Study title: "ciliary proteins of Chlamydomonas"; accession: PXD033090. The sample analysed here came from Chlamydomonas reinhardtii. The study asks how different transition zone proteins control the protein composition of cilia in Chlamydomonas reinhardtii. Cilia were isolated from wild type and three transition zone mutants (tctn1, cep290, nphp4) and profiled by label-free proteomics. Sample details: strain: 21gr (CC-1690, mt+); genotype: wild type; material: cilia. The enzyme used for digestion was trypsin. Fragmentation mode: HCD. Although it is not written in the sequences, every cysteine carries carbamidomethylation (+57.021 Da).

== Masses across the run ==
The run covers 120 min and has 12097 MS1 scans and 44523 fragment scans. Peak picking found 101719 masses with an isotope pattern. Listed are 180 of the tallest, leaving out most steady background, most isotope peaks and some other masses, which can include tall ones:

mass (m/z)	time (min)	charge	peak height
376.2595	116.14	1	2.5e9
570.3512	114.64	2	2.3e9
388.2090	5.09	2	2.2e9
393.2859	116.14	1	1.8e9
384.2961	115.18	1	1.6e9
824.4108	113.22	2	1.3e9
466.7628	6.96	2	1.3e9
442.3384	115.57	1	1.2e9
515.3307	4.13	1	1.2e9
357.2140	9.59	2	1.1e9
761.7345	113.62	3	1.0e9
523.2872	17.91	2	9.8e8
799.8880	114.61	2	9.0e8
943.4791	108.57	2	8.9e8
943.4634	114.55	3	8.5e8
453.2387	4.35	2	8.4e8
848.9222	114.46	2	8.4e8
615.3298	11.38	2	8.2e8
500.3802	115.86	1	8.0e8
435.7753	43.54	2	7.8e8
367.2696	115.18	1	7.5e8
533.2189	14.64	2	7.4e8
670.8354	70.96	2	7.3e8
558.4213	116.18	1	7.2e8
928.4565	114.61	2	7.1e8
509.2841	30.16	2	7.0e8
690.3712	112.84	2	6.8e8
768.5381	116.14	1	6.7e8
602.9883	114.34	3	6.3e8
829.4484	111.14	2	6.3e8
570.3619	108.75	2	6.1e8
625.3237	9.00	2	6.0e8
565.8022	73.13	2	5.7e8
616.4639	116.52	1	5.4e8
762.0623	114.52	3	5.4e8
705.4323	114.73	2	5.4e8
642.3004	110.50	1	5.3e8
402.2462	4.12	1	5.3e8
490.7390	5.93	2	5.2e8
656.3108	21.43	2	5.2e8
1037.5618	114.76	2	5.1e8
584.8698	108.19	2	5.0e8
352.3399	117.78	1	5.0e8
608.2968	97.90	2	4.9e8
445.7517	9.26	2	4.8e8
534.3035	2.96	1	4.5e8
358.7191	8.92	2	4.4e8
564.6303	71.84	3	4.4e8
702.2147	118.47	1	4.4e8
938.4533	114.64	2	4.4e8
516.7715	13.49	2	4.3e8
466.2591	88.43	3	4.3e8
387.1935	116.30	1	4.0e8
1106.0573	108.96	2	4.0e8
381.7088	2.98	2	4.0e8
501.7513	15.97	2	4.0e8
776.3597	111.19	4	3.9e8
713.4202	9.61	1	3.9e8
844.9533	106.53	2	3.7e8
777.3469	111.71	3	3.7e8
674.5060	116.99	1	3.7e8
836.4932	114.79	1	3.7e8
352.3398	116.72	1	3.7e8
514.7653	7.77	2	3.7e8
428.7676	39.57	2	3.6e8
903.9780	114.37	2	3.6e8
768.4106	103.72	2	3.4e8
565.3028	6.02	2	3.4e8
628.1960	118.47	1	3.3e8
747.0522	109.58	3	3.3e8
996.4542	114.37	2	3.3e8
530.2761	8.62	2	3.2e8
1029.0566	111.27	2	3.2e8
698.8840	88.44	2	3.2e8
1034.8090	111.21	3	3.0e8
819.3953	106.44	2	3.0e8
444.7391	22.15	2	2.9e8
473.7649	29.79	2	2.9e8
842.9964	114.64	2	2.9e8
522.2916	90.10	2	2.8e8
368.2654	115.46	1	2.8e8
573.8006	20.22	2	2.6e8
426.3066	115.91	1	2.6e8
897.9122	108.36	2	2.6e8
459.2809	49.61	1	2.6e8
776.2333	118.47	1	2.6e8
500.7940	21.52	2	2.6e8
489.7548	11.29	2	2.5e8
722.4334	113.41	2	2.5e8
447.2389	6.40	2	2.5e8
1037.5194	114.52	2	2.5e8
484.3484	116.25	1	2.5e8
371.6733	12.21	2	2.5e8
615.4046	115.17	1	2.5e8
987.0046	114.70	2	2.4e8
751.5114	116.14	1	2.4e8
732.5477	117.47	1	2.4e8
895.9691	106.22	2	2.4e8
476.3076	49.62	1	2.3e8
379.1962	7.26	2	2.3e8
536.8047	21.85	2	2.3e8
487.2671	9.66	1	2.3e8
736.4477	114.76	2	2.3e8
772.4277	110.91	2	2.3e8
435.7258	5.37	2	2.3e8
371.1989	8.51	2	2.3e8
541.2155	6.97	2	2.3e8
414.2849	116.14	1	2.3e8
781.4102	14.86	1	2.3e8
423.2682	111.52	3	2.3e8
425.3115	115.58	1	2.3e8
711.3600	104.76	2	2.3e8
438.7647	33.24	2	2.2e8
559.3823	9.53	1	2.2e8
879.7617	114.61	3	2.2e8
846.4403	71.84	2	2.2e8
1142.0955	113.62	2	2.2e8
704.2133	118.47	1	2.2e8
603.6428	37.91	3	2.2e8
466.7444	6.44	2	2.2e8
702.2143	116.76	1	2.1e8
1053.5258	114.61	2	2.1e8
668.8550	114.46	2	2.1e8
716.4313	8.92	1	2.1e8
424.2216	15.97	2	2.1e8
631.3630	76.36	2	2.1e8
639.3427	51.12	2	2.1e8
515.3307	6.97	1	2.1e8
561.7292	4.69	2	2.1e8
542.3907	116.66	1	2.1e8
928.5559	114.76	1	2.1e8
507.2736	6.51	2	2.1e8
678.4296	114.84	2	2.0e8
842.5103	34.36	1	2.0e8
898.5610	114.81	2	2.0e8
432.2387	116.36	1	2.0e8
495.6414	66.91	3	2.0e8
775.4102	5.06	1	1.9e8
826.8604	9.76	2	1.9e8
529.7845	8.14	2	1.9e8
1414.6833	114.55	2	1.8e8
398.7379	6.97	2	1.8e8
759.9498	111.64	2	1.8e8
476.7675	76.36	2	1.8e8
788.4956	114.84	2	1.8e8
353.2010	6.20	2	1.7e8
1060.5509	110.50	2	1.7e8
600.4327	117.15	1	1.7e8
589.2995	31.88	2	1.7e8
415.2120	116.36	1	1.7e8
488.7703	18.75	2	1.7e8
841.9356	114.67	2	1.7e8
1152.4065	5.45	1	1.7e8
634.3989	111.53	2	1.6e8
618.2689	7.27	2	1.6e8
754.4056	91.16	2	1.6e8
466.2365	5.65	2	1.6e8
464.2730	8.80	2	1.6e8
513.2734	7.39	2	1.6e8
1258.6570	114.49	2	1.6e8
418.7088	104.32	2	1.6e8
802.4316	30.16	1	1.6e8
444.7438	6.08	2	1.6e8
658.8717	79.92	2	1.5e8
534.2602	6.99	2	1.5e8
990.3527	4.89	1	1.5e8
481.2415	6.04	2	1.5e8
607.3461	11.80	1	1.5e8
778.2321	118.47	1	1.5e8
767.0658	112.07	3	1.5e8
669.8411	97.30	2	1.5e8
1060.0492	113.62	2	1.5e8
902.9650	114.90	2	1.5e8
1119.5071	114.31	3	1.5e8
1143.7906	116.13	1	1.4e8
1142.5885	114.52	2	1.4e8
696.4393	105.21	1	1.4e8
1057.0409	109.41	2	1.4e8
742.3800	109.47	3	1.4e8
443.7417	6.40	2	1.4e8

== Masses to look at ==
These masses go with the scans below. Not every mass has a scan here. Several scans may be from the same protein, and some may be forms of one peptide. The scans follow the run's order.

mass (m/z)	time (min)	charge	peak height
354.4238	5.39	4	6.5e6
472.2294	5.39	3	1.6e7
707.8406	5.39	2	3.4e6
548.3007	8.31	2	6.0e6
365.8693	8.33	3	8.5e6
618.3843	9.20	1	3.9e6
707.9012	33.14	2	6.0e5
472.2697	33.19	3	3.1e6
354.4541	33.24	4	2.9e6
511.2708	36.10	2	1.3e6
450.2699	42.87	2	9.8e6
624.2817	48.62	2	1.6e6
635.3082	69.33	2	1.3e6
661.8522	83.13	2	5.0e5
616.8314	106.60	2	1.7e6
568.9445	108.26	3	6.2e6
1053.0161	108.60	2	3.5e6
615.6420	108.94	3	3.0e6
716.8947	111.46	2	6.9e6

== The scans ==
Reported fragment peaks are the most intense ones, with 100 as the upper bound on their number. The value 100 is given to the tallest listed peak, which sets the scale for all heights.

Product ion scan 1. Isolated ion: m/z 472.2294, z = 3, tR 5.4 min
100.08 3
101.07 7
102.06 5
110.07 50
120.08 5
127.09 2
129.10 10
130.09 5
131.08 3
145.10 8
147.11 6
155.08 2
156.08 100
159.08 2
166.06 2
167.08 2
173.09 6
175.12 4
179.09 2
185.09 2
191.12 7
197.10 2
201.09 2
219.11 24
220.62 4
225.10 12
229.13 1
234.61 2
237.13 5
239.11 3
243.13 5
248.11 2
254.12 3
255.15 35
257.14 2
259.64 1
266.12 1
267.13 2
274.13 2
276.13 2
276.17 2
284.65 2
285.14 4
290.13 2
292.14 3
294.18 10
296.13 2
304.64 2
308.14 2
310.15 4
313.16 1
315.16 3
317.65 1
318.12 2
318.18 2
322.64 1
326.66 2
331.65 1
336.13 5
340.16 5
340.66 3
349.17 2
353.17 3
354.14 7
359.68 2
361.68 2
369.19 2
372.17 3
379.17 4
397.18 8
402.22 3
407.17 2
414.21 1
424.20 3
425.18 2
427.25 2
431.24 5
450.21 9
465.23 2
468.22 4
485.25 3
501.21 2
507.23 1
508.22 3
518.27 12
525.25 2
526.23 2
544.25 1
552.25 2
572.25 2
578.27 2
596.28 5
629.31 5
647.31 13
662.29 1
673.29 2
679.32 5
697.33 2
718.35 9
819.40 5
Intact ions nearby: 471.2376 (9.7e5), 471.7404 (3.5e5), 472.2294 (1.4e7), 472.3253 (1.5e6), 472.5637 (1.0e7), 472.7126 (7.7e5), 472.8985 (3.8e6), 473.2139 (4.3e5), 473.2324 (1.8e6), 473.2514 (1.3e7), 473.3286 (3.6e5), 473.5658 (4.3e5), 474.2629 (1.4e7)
Fragment assignments: 101.07 is immonium Q, 102.06 is immonium E, 110.07 is immonium H, 120.08 is immonium F, 129.10 is y1-H2O, 130.09 is y1-NH3, 145.10 is a2, 147.11 is y1, 155.08 is b2-H2O, 173.09 is b2, 234.61 is b5^2, 259.64 is y4^2, 276.17 is y2-H2O, 290.13 is b6-NH3^2, 292.14 is b3-H2O, 294.18 is y2, 296.13 is int. HSA, 310.15 is b3, 315.16 is y5-H2O^2, 336.13 is int. ESH-H2O, 340.16 is b7-H2O^2, 349.17 is b7^2, 354.14 is int. ESH, 359.68 is y6^2, 369.19 is a4, 372.17 is int. SHF, 379.17 is b4-H2O, 397.18 is b4, 414.21 is y3-NH3, 424.20 is int. HSAQ, 431.24 is y3, 450.21 is b5-H2O, 465.23 is y8-H2O^2, 468.22 is b5, 501.21 is int. ESHF, 518.27 is y4, 552.25 is b11-H2O^2, 578.27 is b6-H2O, 596.28 is b6, 629.31 is y5-H2O, 647.31 is y5, 679.32 is b7-H2O, 697.33 is b7, 718.35 is y6, 819.40 is y7
Possible identities:
#1 ATHSAQTAESHFK [99%]

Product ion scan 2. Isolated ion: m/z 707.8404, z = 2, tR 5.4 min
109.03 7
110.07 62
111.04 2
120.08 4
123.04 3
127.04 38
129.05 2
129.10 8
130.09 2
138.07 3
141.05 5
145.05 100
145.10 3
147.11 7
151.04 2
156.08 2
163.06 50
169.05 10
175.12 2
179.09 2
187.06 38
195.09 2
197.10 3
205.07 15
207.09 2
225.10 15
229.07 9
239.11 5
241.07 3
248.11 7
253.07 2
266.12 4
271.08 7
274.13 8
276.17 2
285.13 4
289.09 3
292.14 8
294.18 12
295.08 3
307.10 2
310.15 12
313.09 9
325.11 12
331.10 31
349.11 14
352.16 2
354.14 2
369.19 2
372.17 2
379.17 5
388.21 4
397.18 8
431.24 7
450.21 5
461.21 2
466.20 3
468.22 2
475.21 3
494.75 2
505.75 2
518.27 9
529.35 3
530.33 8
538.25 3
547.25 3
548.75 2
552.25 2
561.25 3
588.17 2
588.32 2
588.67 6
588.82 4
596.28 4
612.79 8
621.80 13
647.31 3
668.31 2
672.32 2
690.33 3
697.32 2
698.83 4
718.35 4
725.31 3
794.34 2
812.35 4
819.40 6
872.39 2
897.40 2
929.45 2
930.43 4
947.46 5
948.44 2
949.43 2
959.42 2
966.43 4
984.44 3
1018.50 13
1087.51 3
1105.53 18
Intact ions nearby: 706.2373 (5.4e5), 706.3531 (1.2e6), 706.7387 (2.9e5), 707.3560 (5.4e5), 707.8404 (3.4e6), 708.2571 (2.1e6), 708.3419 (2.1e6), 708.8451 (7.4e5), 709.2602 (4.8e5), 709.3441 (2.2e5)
The same neutral mass as scan 1, in a different charge state and at about the same time. Shared peaks include scan 1's b7, y1, y2, y3, y4, y5, y6 and y7.
Fragment assignments: 110.07 is immonium H, 120.08 is immonium F, 129.10 is y1-H2O, 130.09 is y1-NH3, 145.10 is a2, 147.11 is y1, 276.17 is y2-H2O, 292.14 is b3-H2O, 294.18 is y2, 310.15 is b3, 354.14 is int. ESH, 369.19 is a4, 372.17 is int. SHF, 379.17 is b4-H2O, 397.18 is b4, 431.24 is y3, 450.21 is b5-H2O, 468.22 is b5, 518.27 is y4, 552.25 is b11-H2O^2, 561.25 is b11^2, 596.28 is b6, 612.79 is y11-H2O^2, 621.80 is y11^2, 647.31 is y5, 672.32 is y12^2, 697.32 is b7, 698.83 is precursor-H2O^2, 718.35 is y6, 819.40 is y7, 897.40 is b9, 929.45 is y8-H2O, 930.43 is y8-NH3, 947.46 is y8, 966.43 is b10-H2O, 984.44 is b10, 1018.50 is y9, 1087.51 is y10-H2O, 1105.53 is y10
Possible identities:
#1 ATHSAQTAESHFK [99%]

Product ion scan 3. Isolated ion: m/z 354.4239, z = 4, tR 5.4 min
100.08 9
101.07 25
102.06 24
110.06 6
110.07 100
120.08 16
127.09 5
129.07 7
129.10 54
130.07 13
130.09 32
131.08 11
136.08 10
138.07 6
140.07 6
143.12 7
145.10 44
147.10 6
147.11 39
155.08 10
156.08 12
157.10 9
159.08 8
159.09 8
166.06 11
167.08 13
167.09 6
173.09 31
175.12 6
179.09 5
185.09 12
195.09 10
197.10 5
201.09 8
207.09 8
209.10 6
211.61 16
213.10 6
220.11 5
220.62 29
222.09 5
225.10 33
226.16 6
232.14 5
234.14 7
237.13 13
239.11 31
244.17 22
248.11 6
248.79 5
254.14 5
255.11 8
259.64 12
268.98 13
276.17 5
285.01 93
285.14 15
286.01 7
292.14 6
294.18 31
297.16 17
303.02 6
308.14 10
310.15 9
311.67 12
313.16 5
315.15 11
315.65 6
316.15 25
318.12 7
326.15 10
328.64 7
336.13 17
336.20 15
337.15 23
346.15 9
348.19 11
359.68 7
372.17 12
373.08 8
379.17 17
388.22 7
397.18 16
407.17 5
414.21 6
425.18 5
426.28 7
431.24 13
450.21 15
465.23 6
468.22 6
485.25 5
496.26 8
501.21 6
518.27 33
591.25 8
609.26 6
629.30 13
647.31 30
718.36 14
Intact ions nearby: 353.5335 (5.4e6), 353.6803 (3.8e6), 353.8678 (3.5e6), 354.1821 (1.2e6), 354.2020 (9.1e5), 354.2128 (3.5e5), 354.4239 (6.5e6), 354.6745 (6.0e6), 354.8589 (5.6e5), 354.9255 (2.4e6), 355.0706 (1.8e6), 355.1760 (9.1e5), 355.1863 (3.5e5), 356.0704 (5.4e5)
The same neutral mass as scan 1, at another charge and at about the same time. Shared peaks include scan 1's y1, y2, y3, y4, y4^2, y5, y6 and y6^2.
Fragment assignments: 101.07 is immonium Q, 102.06 is immonium E, 110.07 is immonium H, 120.08 is immonium F, 129.10 is y1-H2O, 130.09 is y1-NH3, 145.10 is a2, 147.11 is y1, 155.08 is b2-H2O, 173.09 is b2, 259.64 is y4^2, 276.17 is y2-H2O, 292.14 is b3-H2O, 294.18 is y2, 308.14 is int. THS-H2O, 310.15 is b3, 315.15 is y5-H2O^2, 315.65 is y5-NH3^2, 326.15 is int. THS, 359.68 is y6^2, 372.17 is int. SHF, 379.17 is b4-H2O, 397.18 is b4, 414.21 is y3-NH3, 425.18 is int. AESH, 431.24 is y3, 450.21 is b5-H2O, 468.22 is b5, 501.21 is int. ESHF, 518.27 is y4, 629.30 is y5-H2O, 647.31 is y5, 718.36 is y6
Possible identities:
#1 ATHSAQTAESHFK [99%]

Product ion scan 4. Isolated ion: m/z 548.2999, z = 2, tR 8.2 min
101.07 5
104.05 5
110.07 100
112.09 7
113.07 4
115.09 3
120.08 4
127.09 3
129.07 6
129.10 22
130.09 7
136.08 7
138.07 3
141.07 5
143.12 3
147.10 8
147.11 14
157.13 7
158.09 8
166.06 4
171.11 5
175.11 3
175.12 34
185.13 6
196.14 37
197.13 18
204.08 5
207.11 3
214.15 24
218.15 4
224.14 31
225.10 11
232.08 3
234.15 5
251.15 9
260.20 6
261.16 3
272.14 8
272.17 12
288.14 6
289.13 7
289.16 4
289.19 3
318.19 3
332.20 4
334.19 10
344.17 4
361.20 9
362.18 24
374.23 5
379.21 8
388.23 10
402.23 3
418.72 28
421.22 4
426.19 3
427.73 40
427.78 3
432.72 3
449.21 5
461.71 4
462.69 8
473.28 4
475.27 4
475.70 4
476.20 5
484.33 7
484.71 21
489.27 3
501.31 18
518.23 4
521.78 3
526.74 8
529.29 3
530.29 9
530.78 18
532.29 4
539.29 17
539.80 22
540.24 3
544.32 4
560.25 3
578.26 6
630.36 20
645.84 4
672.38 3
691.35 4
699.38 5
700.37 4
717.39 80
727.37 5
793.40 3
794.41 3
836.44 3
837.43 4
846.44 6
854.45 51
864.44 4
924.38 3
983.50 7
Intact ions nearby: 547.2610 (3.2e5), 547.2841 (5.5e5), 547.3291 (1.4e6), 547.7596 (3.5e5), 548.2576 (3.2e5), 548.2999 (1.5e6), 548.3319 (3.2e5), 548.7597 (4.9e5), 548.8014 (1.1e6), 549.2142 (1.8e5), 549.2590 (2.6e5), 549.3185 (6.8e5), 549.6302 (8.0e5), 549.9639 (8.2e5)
Fragment assignments: 101.07 is a1, 110.07 is immonium H, 112.09 is immonium R-NH3, 158.09 is y1-NH3, 175.12 is y1, 214.15 is a2, 224.14 is b2-H2O, 225.10 is int. HS, 251.15 is int. LH, 289.16 is y2, 361.20 is b3-H2O, 362.18 is b3-NH3, 379.21 is b3, 388.23 is y3, 418.72 is y7-H2O^2, 427.73 is y7^2, 449.21 is b4-NH3, 475.27 is y8-H2O^2, 501.31 is y4, 539.29 is precursor-H2O^2, 539.80 is precursor-H2O^2 isotope, 630.36 is y5, 699.38 is y6-H2O, 717.39 is y6, 836.44 is y7-H2O, 837.43 is y7-NH3, 854.45 is y7
Possible identities:
#1 QLHSEIVNR [99%]

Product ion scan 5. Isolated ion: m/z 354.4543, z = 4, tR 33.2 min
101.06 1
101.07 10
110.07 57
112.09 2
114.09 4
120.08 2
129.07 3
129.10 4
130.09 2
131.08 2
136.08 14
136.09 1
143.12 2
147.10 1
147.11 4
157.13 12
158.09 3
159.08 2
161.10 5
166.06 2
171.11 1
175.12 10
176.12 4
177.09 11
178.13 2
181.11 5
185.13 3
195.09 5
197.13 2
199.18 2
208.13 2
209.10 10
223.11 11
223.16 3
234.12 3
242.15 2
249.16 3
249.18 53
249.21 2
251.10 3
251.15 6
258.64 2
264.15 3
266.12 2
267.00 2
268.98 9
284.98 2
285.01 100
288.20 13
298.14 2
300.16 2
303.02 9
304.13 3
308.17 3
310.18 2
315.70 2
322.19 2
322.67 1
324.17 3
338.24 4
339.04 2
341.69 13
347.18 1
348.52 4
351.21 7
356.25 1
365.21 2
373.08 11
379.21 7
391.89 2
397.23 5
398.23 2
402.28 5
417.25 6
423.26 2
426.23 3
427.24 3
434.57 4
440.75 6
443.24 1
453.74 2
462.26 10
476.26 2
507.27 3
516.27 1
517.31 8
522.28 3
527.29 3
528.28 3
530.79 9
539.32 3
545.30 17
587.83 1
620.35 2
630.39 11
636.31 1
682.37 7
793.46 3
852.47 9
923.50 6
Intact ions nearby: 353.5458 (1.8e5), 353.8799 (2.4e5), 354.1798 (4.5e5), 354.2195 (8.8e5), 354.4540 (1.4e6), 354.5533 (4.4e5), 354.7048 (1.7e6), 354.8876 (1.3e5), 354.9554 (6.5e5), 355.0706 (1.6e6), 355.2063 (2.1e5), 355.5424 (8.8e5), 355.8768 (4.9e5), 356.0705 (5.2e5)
Fragment assignments: 101.07 is immonium Q, 110.07 is immonium H, 112.09 is immonium R-NH3, 143.12 is a2, 158.09 is y1-NH3, 171.11 is b2, 175.12 is y1, 242.15 is b3, 264.15 is y4-H2O^2, 266.12 is int. HAG, 288.20 is y2, 308.17 is int. GLH, 322.19 is int. ALH, 341.69 is y5^2, 379.21 is int. LHQ, 391.89 is y10^3, 398.23 is y6^2, 417.25 is y3, 434.57 is y12^3, 453.74 is y8-NH3^2, 462.26 is y8^2, 522.28 is y9-NH3^2, 527.29 is y4-H2O, 528.28 is y4-NH3, 530.79 is y9^2, 545.30 is y4, 620.35 is b7, 682.37 is y5, 852.47 is y7, 923.50 is y8
Possible identities:
#1 LGALHAGLHQELR [99%]

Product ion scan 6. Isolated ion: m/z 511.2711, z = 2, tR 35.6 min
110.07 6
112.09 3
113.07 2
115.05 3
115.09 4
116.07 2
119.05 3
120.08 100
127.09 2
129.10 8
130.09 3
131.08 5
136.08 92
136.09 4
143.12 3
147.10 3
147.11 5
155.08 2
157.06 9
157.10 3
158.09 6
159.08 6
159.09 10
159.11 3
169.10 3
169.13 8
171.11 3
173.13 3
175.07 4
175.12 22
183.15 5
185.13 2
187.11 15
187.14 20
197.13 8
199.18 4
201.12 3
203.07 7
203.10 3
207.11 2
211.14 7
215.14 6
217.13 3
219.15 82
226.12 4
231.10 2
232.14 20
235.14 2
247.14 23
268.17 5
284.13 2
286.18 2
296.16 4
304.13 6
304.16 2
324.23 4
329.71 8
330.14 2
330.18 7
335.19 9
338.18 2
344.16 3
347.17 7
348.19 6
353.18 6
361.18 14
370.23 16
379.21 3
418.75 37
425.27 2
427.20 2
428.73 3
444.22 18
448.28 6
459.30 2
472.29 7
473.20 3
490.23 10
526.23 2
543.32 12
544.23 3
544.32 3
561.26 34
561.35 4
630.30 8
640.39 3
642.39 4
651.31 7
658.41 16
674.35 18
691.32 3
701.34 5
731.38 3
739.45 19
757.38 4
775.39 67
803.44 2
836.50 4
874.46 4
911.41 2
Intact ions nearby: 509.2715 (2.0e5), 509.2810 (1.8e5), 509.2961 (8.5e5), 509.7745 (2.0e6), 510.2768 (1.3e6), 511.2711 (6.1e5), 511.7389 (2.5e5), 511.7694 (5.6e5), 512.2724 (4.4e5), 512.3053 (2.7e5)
Fragment assignments: 112.09 is immonium R-NH3, 120.08 is immonium F, 158.09 is y1-NH3, 173.13 is int. VT-CO, 175.12 is y1, 185.13 is int. LA, 187.14 is int. TL-CO, 197.13 is int. TL-H2O, 201.12 is int. VT, 215.14 is int. TL, 219.15 is a2, 247.14 is b2, 268.17 is int. TLA-H2O, 286.18 is int. TLA, 304.16 is y2, 330.18 is b3-H2O, 344.16 is y3-NH3, 348.19 is b3, 361.18 is y3, 428.73 is y8-H2O^2, 473.20 is y4-NH3, 490.23 is y4, 544.23 is y5-NH3, 561.26 is y5, 674.35 is y6, 757.38 is y7-H2O, 775.39 is y7, 874.46 is y8
Possible identities:
#1 FVTLAEGER [99%]

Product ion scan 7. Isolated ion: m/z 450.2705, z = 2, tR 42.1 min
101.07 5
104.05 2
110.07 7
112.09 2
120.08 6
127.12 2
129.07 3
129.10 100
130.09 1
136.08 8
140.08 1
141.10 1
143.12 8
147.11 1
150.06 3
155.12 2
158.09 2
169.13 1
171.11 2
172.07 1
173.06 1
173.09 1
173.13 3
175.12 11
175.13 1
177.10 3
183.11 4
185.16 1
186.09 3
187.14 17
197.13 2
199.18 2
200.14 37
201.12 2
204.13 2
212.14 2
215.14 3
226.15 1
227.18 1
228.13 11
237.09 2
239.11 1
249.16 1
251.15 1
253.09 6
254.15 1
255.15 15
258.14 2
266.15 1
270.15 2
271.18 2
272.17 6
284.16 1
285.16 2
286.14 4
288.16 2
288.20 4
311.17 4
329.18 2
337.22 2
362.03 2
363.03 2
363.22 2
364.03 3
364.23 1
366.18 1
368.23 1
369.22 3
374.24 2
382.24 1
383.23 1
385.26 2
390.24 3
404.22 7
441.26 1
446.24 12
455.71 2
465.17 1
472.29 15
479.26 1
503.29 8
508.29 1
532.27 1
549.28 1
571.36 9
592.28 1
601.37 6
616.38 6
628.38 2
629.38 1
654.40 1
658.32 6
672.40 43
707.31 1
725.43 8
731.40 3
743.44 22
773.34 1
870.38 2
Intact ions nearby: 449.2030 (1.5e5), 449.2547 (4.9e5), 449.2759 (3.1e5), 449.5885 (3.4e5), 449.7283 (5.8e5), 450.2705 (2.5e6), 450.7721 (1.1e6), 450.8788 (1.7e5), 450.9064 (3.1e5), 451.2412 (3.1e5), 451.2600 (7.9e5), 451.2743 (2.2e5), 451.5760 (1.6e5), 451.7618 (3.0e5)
Fragment assignments: 101.07 is a1, 112.09 is immonium R-NH3, 158.09 is y1-NH3, 175.12 is y1, 200.14 is a2, 228.13 is b2, 271.18 is a3, 288.20 is y2, 441.26 is precursor-H2O^2, 601.37 is y5, 654.40 is y6-H2O, 672.40 is y6
Possible identities:
#1 QVALAELR [30%]
#2 GAGLGAVGLGK [20%]

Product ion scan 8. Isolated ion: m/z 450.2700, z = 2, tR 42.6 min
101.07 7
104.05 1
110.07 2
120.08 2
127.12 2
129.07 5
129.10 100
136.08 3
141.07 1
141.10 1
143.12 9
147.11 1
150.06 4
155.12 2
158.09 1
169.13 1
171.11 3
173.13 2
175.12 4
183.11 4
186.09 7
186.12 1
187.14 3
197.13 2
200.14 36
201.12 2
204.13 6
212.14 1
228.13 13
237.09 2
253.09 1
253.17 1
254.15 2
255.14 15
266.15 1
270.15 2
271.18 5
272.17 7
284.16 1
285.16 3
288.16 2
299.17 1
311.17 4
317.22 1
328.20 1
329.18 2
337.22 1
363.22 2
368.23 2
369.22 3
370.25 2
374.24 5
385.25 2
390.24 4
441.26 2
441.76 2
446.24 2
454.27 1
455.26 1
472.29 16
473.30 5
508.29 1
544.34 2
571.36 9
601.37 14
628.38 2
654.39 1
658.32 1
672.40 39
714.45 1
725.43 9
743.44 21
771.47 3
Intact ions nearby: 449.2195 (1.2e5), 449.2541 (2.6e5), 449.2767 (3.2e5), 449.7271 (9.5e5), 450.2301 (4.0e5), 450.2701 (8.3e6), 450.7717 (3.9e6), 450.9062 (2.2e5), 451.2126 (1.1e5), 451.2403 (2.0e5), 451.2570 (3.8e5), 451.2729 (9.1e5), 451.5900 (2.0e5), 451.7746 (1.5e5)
Fragment assignments: 101.07 is a2, 129.07 is b2, 129.10 is y1-H2O, 147.11 is y1, 158.09 is a3, 186.09 is b3, 186.12 is y2-H2O, 204.13 is y2, 271.18 is a4, 299.17 is b4, 317.22 is y3, 374.24 is y4, 441.26 is precursor-H2O^2, 441.76 is precursor-H2O^2 isotope, 508.29 is b7-H2O, 544.34 is y6, 601.37 is y7, 714.45 is y8, 771.47 is y9
Possible identities:
#1 GAGLGAVGLGK [90%]

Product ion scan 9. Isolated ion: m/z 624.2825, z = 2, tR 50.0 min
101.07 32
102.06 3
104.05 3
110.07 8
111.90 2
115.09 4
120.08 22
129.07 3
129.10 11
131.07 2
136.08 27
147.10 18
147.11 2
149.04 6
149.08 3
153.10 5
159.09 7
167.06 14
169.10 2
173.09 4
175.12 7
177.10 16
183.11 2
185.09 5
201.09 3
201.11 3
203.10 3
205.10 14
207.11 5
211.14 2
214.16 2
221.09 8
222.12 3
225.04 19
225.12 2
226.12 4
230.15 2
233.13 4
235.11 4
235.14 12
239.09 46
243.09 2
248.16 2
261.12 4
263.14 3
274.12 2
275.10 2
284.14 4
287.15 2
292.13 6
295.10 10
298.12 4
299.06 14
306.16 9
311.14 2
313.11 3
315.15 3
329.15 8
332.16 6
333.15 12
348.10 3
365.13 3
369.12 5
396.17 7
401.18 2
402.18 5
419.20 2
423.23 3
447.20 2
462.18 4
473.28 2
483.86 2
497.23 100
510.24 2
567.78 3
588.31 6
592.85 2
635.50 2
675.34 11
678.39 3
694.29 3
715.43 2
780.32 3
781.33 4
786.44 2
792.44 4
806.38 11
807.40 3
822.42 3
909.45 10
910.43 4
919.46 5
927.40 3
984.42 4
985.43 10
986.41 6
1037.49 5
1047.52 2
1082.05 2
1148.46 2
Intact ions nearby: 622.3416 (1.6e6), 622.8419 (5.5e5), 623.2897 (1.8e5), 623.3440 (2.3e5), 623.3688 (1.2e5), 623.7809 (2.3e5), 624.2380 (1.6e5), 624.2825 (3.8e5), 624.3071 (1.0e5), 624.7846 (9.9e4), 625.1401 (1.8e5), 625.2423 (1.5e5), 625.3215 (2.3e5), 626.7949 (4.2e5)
Fragment assignments: 104.05 is immonium M, 120.08 is immonium F, 136.08 is immonium Y, 175.12 is y1, 235.14 is a2, 263.14 is b2, 306.16 is y2, 780.32 is y7, 781.33 is y7 isotope, 927.40 is y8, 984.42 is y9, 985.43 is y9 isotope
Possible identities:
#1 VYGFSSNADMR at M+1 [45%]

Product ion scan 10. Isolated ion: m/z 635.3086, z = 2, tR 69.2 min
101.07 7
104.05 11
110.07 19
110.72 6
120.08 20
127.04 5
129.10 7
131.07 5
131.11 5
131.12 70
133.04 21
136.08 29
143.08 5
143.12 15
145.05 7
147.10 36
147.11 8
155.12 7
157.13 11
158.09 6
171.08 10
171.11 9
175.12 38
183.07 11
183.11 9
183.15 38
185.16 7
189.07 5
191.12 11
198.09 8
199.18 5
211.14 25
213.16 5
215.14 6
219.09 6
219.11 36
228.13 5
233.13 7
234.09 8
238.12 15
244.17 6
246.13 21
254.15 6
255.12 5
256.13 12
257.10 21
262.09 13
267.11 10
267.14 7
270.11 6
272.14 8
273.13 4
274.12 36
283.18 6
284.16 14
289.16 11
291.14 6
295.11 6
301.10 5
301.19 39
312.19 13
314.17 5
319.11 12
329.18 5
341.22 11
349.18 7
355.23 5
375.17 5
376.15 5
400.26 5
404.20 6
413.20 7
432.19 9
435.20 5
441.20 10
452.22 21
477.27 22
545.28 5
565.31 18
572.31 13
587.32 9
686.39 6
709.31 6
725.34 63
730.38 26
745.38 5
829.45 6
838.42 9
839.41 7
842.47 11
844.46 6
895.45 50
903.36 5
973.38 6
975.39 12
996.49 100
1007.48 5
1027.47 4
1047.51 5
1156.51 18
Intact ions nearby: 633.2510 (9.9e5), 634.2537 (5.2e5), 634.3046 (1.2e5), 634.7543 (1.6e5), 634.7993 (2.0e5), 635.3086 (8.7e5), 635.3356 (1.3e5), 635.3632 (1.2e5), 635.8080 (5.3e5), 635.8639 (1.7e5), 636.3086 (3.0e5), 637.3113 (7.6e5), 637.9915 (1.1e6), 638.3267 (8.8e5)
Fragment assignments: 133.04 is immonium C(cam), 136.08 is immonium Y, 158.09 is y1-NH3, 175.12 is y1, 246.13 is a2, 272.14 is y2-NH3, 274.12 is b2, 289.16 is y2, 301.10 is int. CTG-H2O, 319.11 is int. CTG, 375.17 is b3, 404.20 is a4, 432.19 is b4, 435.20 is y3-NH3, 452.22 is y3, 545.28 is b5, 565.31 is y4, 725.34 is y5, 838.42 is y6, 895.45 is y7, 996.49 is y8, 1156.51 is y9
Possible identities:
#1 ICTGICLYNR [99%]

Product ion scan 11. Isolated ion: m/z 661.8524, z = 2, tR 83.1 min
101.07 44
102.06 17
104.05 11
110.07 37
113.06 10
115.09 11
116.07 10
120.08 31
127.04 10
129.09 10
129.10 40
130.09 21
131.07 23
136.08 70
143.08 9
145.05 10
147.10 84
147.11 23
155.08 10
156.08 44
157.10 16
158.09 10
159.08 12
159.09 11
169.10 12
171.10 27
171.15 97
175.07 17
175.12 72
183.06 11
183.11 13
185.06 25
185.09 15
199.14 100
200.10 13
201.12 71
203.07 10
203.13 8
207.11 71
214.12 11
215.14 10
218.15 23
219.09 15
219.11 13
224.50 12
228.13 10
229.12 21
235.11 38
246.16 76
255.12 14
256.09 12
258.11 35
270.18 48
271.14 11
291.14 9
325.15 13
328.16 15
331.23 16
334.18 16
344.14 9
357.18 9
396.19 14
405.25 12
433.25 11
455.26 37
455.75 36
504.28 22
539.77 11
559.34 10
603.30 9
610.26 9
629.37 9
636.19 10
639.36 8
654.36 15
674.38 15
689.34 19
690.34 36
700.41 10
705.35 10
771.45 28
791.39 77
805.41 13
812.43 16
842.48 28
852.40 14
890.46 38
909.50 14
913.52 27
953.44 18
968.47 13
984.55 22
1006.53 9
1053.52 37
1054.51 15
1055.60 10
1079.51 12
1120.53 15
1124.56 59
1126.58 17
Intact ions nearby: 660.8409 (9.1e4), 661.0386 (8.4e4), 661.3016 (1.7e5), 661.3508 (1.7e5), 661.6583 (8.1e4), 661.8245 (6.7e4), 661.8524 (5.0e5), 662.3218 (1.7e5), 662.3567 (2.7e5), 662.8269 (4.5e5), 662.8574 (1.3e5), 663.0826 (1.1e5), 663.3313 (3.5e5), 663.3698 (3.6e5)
Fragment assignments: 102.06 is immonium E, 136.08 is immonium Y, 158.09 is y1-NH3, 171.15 is a2, 175.12 is y1, 199.14 is b2, 246.16 is y2, 270.18 is b3, 334.18 is int. VAY, 405.25 is a4, 433.25 is b4, 690.34 is y6, 791.39 is y7, 890.46 is y8, 1053.52 is y9, 1124.56 is y10
Possible identities:
#1 VVAYVTSLEDAR [99%]

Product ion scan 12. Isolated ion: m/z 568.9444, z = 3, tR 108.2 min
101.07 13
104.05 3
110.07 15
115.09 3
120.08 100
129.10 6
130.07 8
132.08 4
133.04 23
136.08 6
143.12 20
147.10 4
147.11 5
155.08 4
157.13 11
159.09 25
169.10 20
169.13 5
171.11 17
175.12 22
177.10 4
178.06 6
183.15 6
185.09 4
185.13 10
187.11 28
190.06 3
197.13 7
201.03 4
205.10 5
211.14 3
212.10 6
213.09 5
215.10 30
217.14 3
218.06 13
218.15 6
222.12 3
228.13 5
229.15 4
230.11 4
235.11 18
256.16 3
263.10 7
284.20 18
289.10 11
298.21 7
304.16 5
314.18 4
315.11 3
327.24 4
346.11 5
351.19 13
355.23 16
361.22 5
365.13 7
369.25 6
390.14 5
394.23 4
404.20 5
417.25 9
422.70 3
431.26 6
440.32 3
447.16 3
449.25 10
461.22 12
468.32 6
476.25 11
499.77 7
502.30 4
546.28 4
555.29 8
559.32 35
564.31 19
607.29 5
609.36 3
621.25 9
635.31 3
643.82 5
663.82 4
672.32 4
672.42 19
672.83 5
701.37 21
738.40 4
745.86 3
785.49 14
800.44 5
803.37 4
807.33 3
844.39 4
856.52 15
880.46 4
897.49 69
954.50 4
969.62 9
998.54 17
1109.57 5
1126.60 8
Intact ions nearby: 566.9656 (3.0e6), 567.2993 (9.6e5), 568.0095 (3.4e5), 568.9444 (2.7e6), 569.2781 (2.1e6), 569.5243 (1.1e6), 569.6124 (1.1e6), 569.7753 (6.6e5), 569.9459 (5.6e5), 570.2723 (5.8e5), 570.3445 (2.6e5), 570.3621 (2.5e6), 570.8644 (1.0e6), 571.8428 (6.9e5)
Fragment assignments: 101.07 is immonium Q, 110.07 is immonium H, 120.08 is immonium F, 133.04 is immonium C(cam), 169.13 is int. PV-CO, 175.12 is y1, 177.10 is int. FG-CO, 187.11 is a2, 190.06 is int. GC-CO, 197.13 is int. PV, 205.10 is int. FG, 212.10 is int. QT-H2O, 215.10 is b2, 218.06 is int. GC, 230.11 is int. QT, 235.11 is int. DF-CO, 263.10 is int. DF, 289.10 is int. CQ, 304.16 is y2, 351.19 is y5^2, 365.13 is int. FGC, 390.14 is int. CQT, 417.25 is y3, 447.16 is int. GCQT, 449.25 is y7^2, 499.77 is y8^2, 555.29 is y9-NH3^2, 564.31 is y4, 635.31 is y10-NH3^2, 643.82 is y10^2, 663.82 is y11-NH3^2, 701.37 is y5, 745.86 is y12^2, 800.44 is y6, 803.37 is y13^2, 880.46 is y7-NH3, 897.49 is y7, 998.54 is y8, 1109.57 is y9-NH3, 1126.60 is y9
Possible identities:
#1 VDFGCQTPVHFLER [99%]

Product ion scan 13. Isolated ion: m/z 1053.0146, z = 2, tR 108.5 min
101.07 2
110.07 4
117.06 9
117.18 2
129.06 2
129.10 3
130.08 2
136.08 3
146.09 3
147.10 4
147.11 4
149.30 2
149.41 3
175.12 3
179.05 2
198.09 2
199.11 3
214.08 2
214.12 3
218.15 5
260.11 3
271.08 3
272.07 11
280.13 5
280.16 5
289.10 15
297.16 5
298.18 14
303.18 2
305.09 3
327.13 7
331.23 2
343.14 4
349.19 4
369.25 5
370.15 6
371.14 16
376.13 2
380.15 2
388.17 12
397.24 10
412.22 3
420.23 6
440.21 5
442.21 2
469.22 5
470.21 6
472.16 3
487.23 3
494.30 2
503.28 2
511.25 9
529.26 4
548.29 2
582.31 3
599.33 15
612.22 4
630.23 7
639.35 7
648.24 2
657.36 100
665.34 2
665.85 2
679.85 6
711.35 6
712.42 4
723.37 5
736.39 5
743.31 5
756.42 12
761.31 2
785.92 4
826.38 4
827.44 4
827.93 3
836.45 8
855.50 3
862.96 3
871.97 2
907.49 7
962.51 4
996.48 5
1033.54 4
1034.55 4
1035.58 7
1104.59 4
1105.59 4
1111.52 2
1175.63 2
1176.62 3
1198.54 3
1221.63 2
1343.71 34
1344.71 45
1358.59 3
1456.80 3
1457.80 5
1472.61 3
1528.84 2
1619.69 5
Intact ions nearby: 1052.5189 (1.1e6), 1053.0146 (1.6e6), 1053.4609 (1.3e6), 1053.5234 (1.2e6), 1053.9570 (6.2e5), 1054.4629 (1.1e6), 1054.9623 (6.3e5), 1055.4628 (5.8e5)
Fragment assignments: 101.07 is immonium Q, 136.08 is immonium Y, 175.12 is y1, 303.18 is y2, 305.09 is b3, 376.13 is b4, 472.16 is b6-H2O, 582.31 is y5-NH3, 599.33 is y5, 630.23 is b8-H2O, 648.24 is b8, 712.42 is y6, 743.31 is b9-H2O, 761.31 is b9, 827.44 is y17-H2O^2, 827.93 is y17-NH3^2, 836.45 is y17^2, 962.51 is y8, 1033.54 is y9, 1034.55 is y9 isotope, 1104.59 is y10, 1105.59 is y10 isotope, 1175.63 is y11, 1176.62 is y11 isotope, 1343.71 is y13, 1344.71 is y13 isotope, 1456.80 is y14, 1457.80 is y14 isotope
Possible identities:
#1 SCGAGGSALPAAAASYLPQAQR at M+1 [99%]

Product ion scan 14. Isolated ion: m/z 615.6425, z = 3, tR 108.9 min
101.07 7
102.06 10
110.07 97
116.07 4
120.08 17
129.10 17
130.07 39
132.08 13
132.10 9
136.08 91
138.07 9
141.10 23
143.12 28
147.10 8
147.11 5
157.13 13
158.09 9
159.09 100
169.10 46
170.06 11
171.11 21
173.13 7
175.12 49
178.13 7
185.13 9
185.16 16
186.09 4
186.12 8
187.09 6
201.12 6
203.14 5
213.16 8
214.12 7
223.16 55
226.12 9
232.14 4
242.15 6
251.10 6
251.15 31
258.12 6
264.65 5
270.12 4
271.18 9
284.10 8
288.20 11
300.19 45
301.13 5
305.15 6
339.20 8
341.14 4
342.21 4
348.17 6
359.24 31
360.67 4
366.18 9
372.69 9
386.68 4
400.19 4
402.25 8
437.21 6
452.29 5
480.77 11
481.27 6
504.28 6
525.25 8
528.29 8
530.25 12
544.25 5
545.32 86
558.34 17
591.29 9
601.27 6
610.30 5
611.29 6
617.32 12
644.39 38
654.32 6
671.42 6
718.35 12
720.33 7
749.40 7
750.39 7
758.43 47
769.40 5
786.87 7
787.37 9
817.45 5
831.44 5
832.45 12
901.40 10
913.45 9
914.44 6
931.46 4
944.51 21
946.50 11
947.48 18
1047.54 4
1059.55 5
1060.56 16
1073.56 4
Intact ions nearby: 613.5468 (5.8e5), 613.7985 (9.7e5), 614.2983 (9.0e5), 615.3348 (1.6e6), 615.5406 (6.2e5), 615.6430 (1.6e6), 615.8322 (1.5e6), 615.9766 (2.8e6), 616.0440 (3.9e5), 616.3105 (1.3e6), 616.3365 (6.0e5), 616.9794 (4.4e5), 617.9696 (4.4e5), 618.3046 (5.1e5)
Fragment assignments: 102.06 is immonium E, 110.07 is immonium H, 136.08 is immonium Y, 157.13 is int. AL-CO, 158.09 is y1-NH3, 159.09 is immonium W, 175.12 is y1, 185.13 is int. AL, 186.12 is int. NV-CO, 214.12 is int. NV, 223.16 is a2, 251.15 is b2, 258.12 is int. WA, 264.65 is y4-NH3^2, 271.18 is y2-NH3, 288.20 is y2, 301.13 is int. WN, 305.15 is b5^2, 342.21 is y3-NH3, 348.17 is b3-H2O, 359.24 is y3, 366.18 is b3, 386.68 is b6^2, 528.29 is y4-NH3, 544.25 is b8^2, 545.32 is y4, 591.29 is b5-H2O, 601.27 is b9^2, 610.30 is y9-NH3^2, 644.39 is y5, 758.43 is y6, 901.40 is b7, 944.51 is y7, 1073.56 is y8
Possible identities:
#1 HIDKDYEWNVWALR [99%]

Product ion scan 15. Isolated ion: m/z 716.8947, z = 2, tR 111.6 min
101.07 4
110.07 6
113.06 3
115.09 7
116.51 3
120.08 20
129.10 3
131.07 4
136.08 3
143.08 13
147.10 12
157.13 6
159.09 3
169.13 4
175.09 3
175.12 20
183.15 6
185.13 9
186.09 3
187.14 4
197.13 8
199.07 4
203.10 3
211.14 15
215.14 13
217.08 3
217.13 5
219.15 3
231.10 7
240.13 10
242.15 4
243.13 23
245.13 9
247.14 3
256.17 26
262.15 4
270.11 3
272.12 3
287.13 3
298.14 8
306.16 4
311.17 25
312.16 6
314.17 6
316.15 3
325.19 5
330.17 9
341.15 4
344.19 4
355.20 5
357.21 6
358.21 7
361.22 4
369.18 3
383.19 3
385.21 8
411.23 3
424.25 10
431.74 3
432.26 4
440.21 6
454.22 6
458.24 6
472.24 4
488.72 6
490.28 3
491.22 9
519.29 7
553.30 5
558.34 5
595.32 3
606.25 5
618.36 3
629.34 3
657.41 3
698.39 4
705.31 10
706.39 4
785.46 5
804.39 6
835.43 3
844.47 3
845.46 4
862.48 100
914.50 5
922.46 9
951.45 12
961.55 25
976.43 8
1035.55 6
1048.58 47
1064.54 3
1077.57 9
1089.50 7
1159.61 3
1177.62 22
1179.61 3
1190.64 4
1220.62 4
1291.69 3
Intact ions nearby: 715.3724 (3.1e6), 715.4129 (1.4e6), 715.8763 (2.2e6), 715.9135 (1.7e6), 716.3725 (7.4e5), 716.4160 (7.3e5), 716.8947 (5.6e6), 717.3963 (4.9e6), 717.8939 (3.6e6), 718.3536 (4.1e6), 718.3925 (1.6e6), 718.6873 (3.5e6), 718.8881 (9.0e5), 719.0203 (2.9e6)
Fragment assignments: 115.09 is a2, 120.08 is immonium F, 143.08 is b2, 157.13 is int. AL-CO, 169.13 is int. PV-CO, 175.12 is y1, 185.13 is int. AL, 197.13 is int. PV, 199.07 is int. ES-H2O, 217.08 is int. ES, 217.13 is int. FP-CO, 219.15 is int. VF-CO, 243.13 is int. LE, 245.13 is int. FP, 247.14 is int. VF, 256.17 is b3, 262.15 is y2, 298.14 is int. ESV-H2O, 312.16 is int. LES-H2O, 314.17 is int. ALE, 316.15 is int. ESV, 330.17 is int. LES, 355.20 is int. PVSA, 357.21 is a4, 358.21 is y7^2, 361.22 is y3, 385.21 is b4, 431.74 is y8^2, 432.26 is y4, 472.24 is b5, 519.29 is y5, 553.30 is b6-H2O, 618.36 is y6, 844.47 is y8-H2O, 862.48 is y8, 914.50 is b9, 961.55 is y9, 1048.58 is y10, 1159.61 is y11-H2O, 1177.62 is y11
Possible identities:
#1 AALESVFPVSAVSR [99%]
Likely interfering peptide: LTGQLSELTSMVR [z=2] - 215.14 is b2, 706.39 is y6, 835.43 is y7, 922.46 is y8, 1035.55 is y9

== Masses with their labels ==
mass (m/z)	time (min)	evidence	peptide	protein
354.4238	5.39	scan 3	ATHSAQTAESHFK	Cilia- and flagella-associated protein 206 (A0A2K3DUY6)
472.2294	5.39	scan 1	ATHSAQTAESHFK	Cilia- and flagella-associated protein 206 (A0A2K3DUY6)
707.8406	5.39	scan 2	ATHSAQTAESHFK	Cilia- and flagella-associated protein 206 (A0A2K3DUY6)
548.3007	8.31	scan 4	QLHSEIVNR	Cilia- and flagella-associated protein 206 (A0A2K3DUY6)
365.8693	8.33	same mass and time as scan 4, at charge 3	QLHSEIVNR	Cilia- and flagella-associated protein 206 (A0A2K3DUY6)
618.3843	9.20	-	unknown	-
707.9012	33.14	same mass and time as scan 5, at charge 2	LGALHAGLHQELR	Cilia- and flagella-associated protein 206 (A0A2K3DUY6)
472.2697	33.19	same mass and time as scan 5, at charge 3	LGALHAGLHQELR	Cilia- and flagella-associated protein 206 (A0A2K3DUY6)
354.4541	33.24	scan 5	LGALHAGLHQELR	Cilia- and flagella-associated protein 206 (A0A2K3DUY6)
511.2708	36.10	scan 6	FVTLAEGER	Cilia- and flagella-associated protein 206 (A0A2K3DUY6)
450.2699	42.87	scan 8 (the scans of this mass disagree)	GAGLGAVGLGK	Uncharacterized protein (A0A2K3DTF4)
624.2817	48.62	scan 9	VYGFSSNADMR at M+1 (only a guess)	Cilia- and flagella-associated protein 206 (A0A2K3DUY6), if the peptide is right
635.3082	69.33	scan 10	ICTGICLYNR	Cilia- and flagella-associated protein 206 (A0A2K3DUY6)
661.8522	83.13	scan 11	VVAYVTSLEDAR	Cilia- and flagella-associated protein 206 (A0A2K3DUY6)
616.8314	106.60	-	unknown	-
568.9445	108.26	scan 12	VDFGCQTPVHFLER	Cilia- and flagella-associated protein 206 (A0A2K3DUY6)
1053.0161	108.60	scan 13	SCGAGGSALPAAAASYLPQAQR at M+1	Cilia- and flagella-associated protein 206 (A0A2K3DUY6)
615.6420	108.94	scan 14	HIDKDYEWNVWALR	Cilia- and flagella-associated protein 206 (A0A2K3DUY6)
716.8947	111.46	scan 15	AALESVFPVSAVSR	Cilia- and flagella-associated protein 206 (A0A2K3DUY6)

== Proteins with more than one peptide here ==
- Scans 1, 2, 3, 4, 5, 6, 10, 11, 12, 13, 14 and 15: 10 peptides of Cilia- and flagella-associated protein 206 (CHLRE_04g230340v5, A0A2K3DUY6). These scans cover residues 27-38, 142-164, 174-205, 276-284, 341-353, 581-608 and 621-633 of its 691 residues. Scan 9 may belong here too.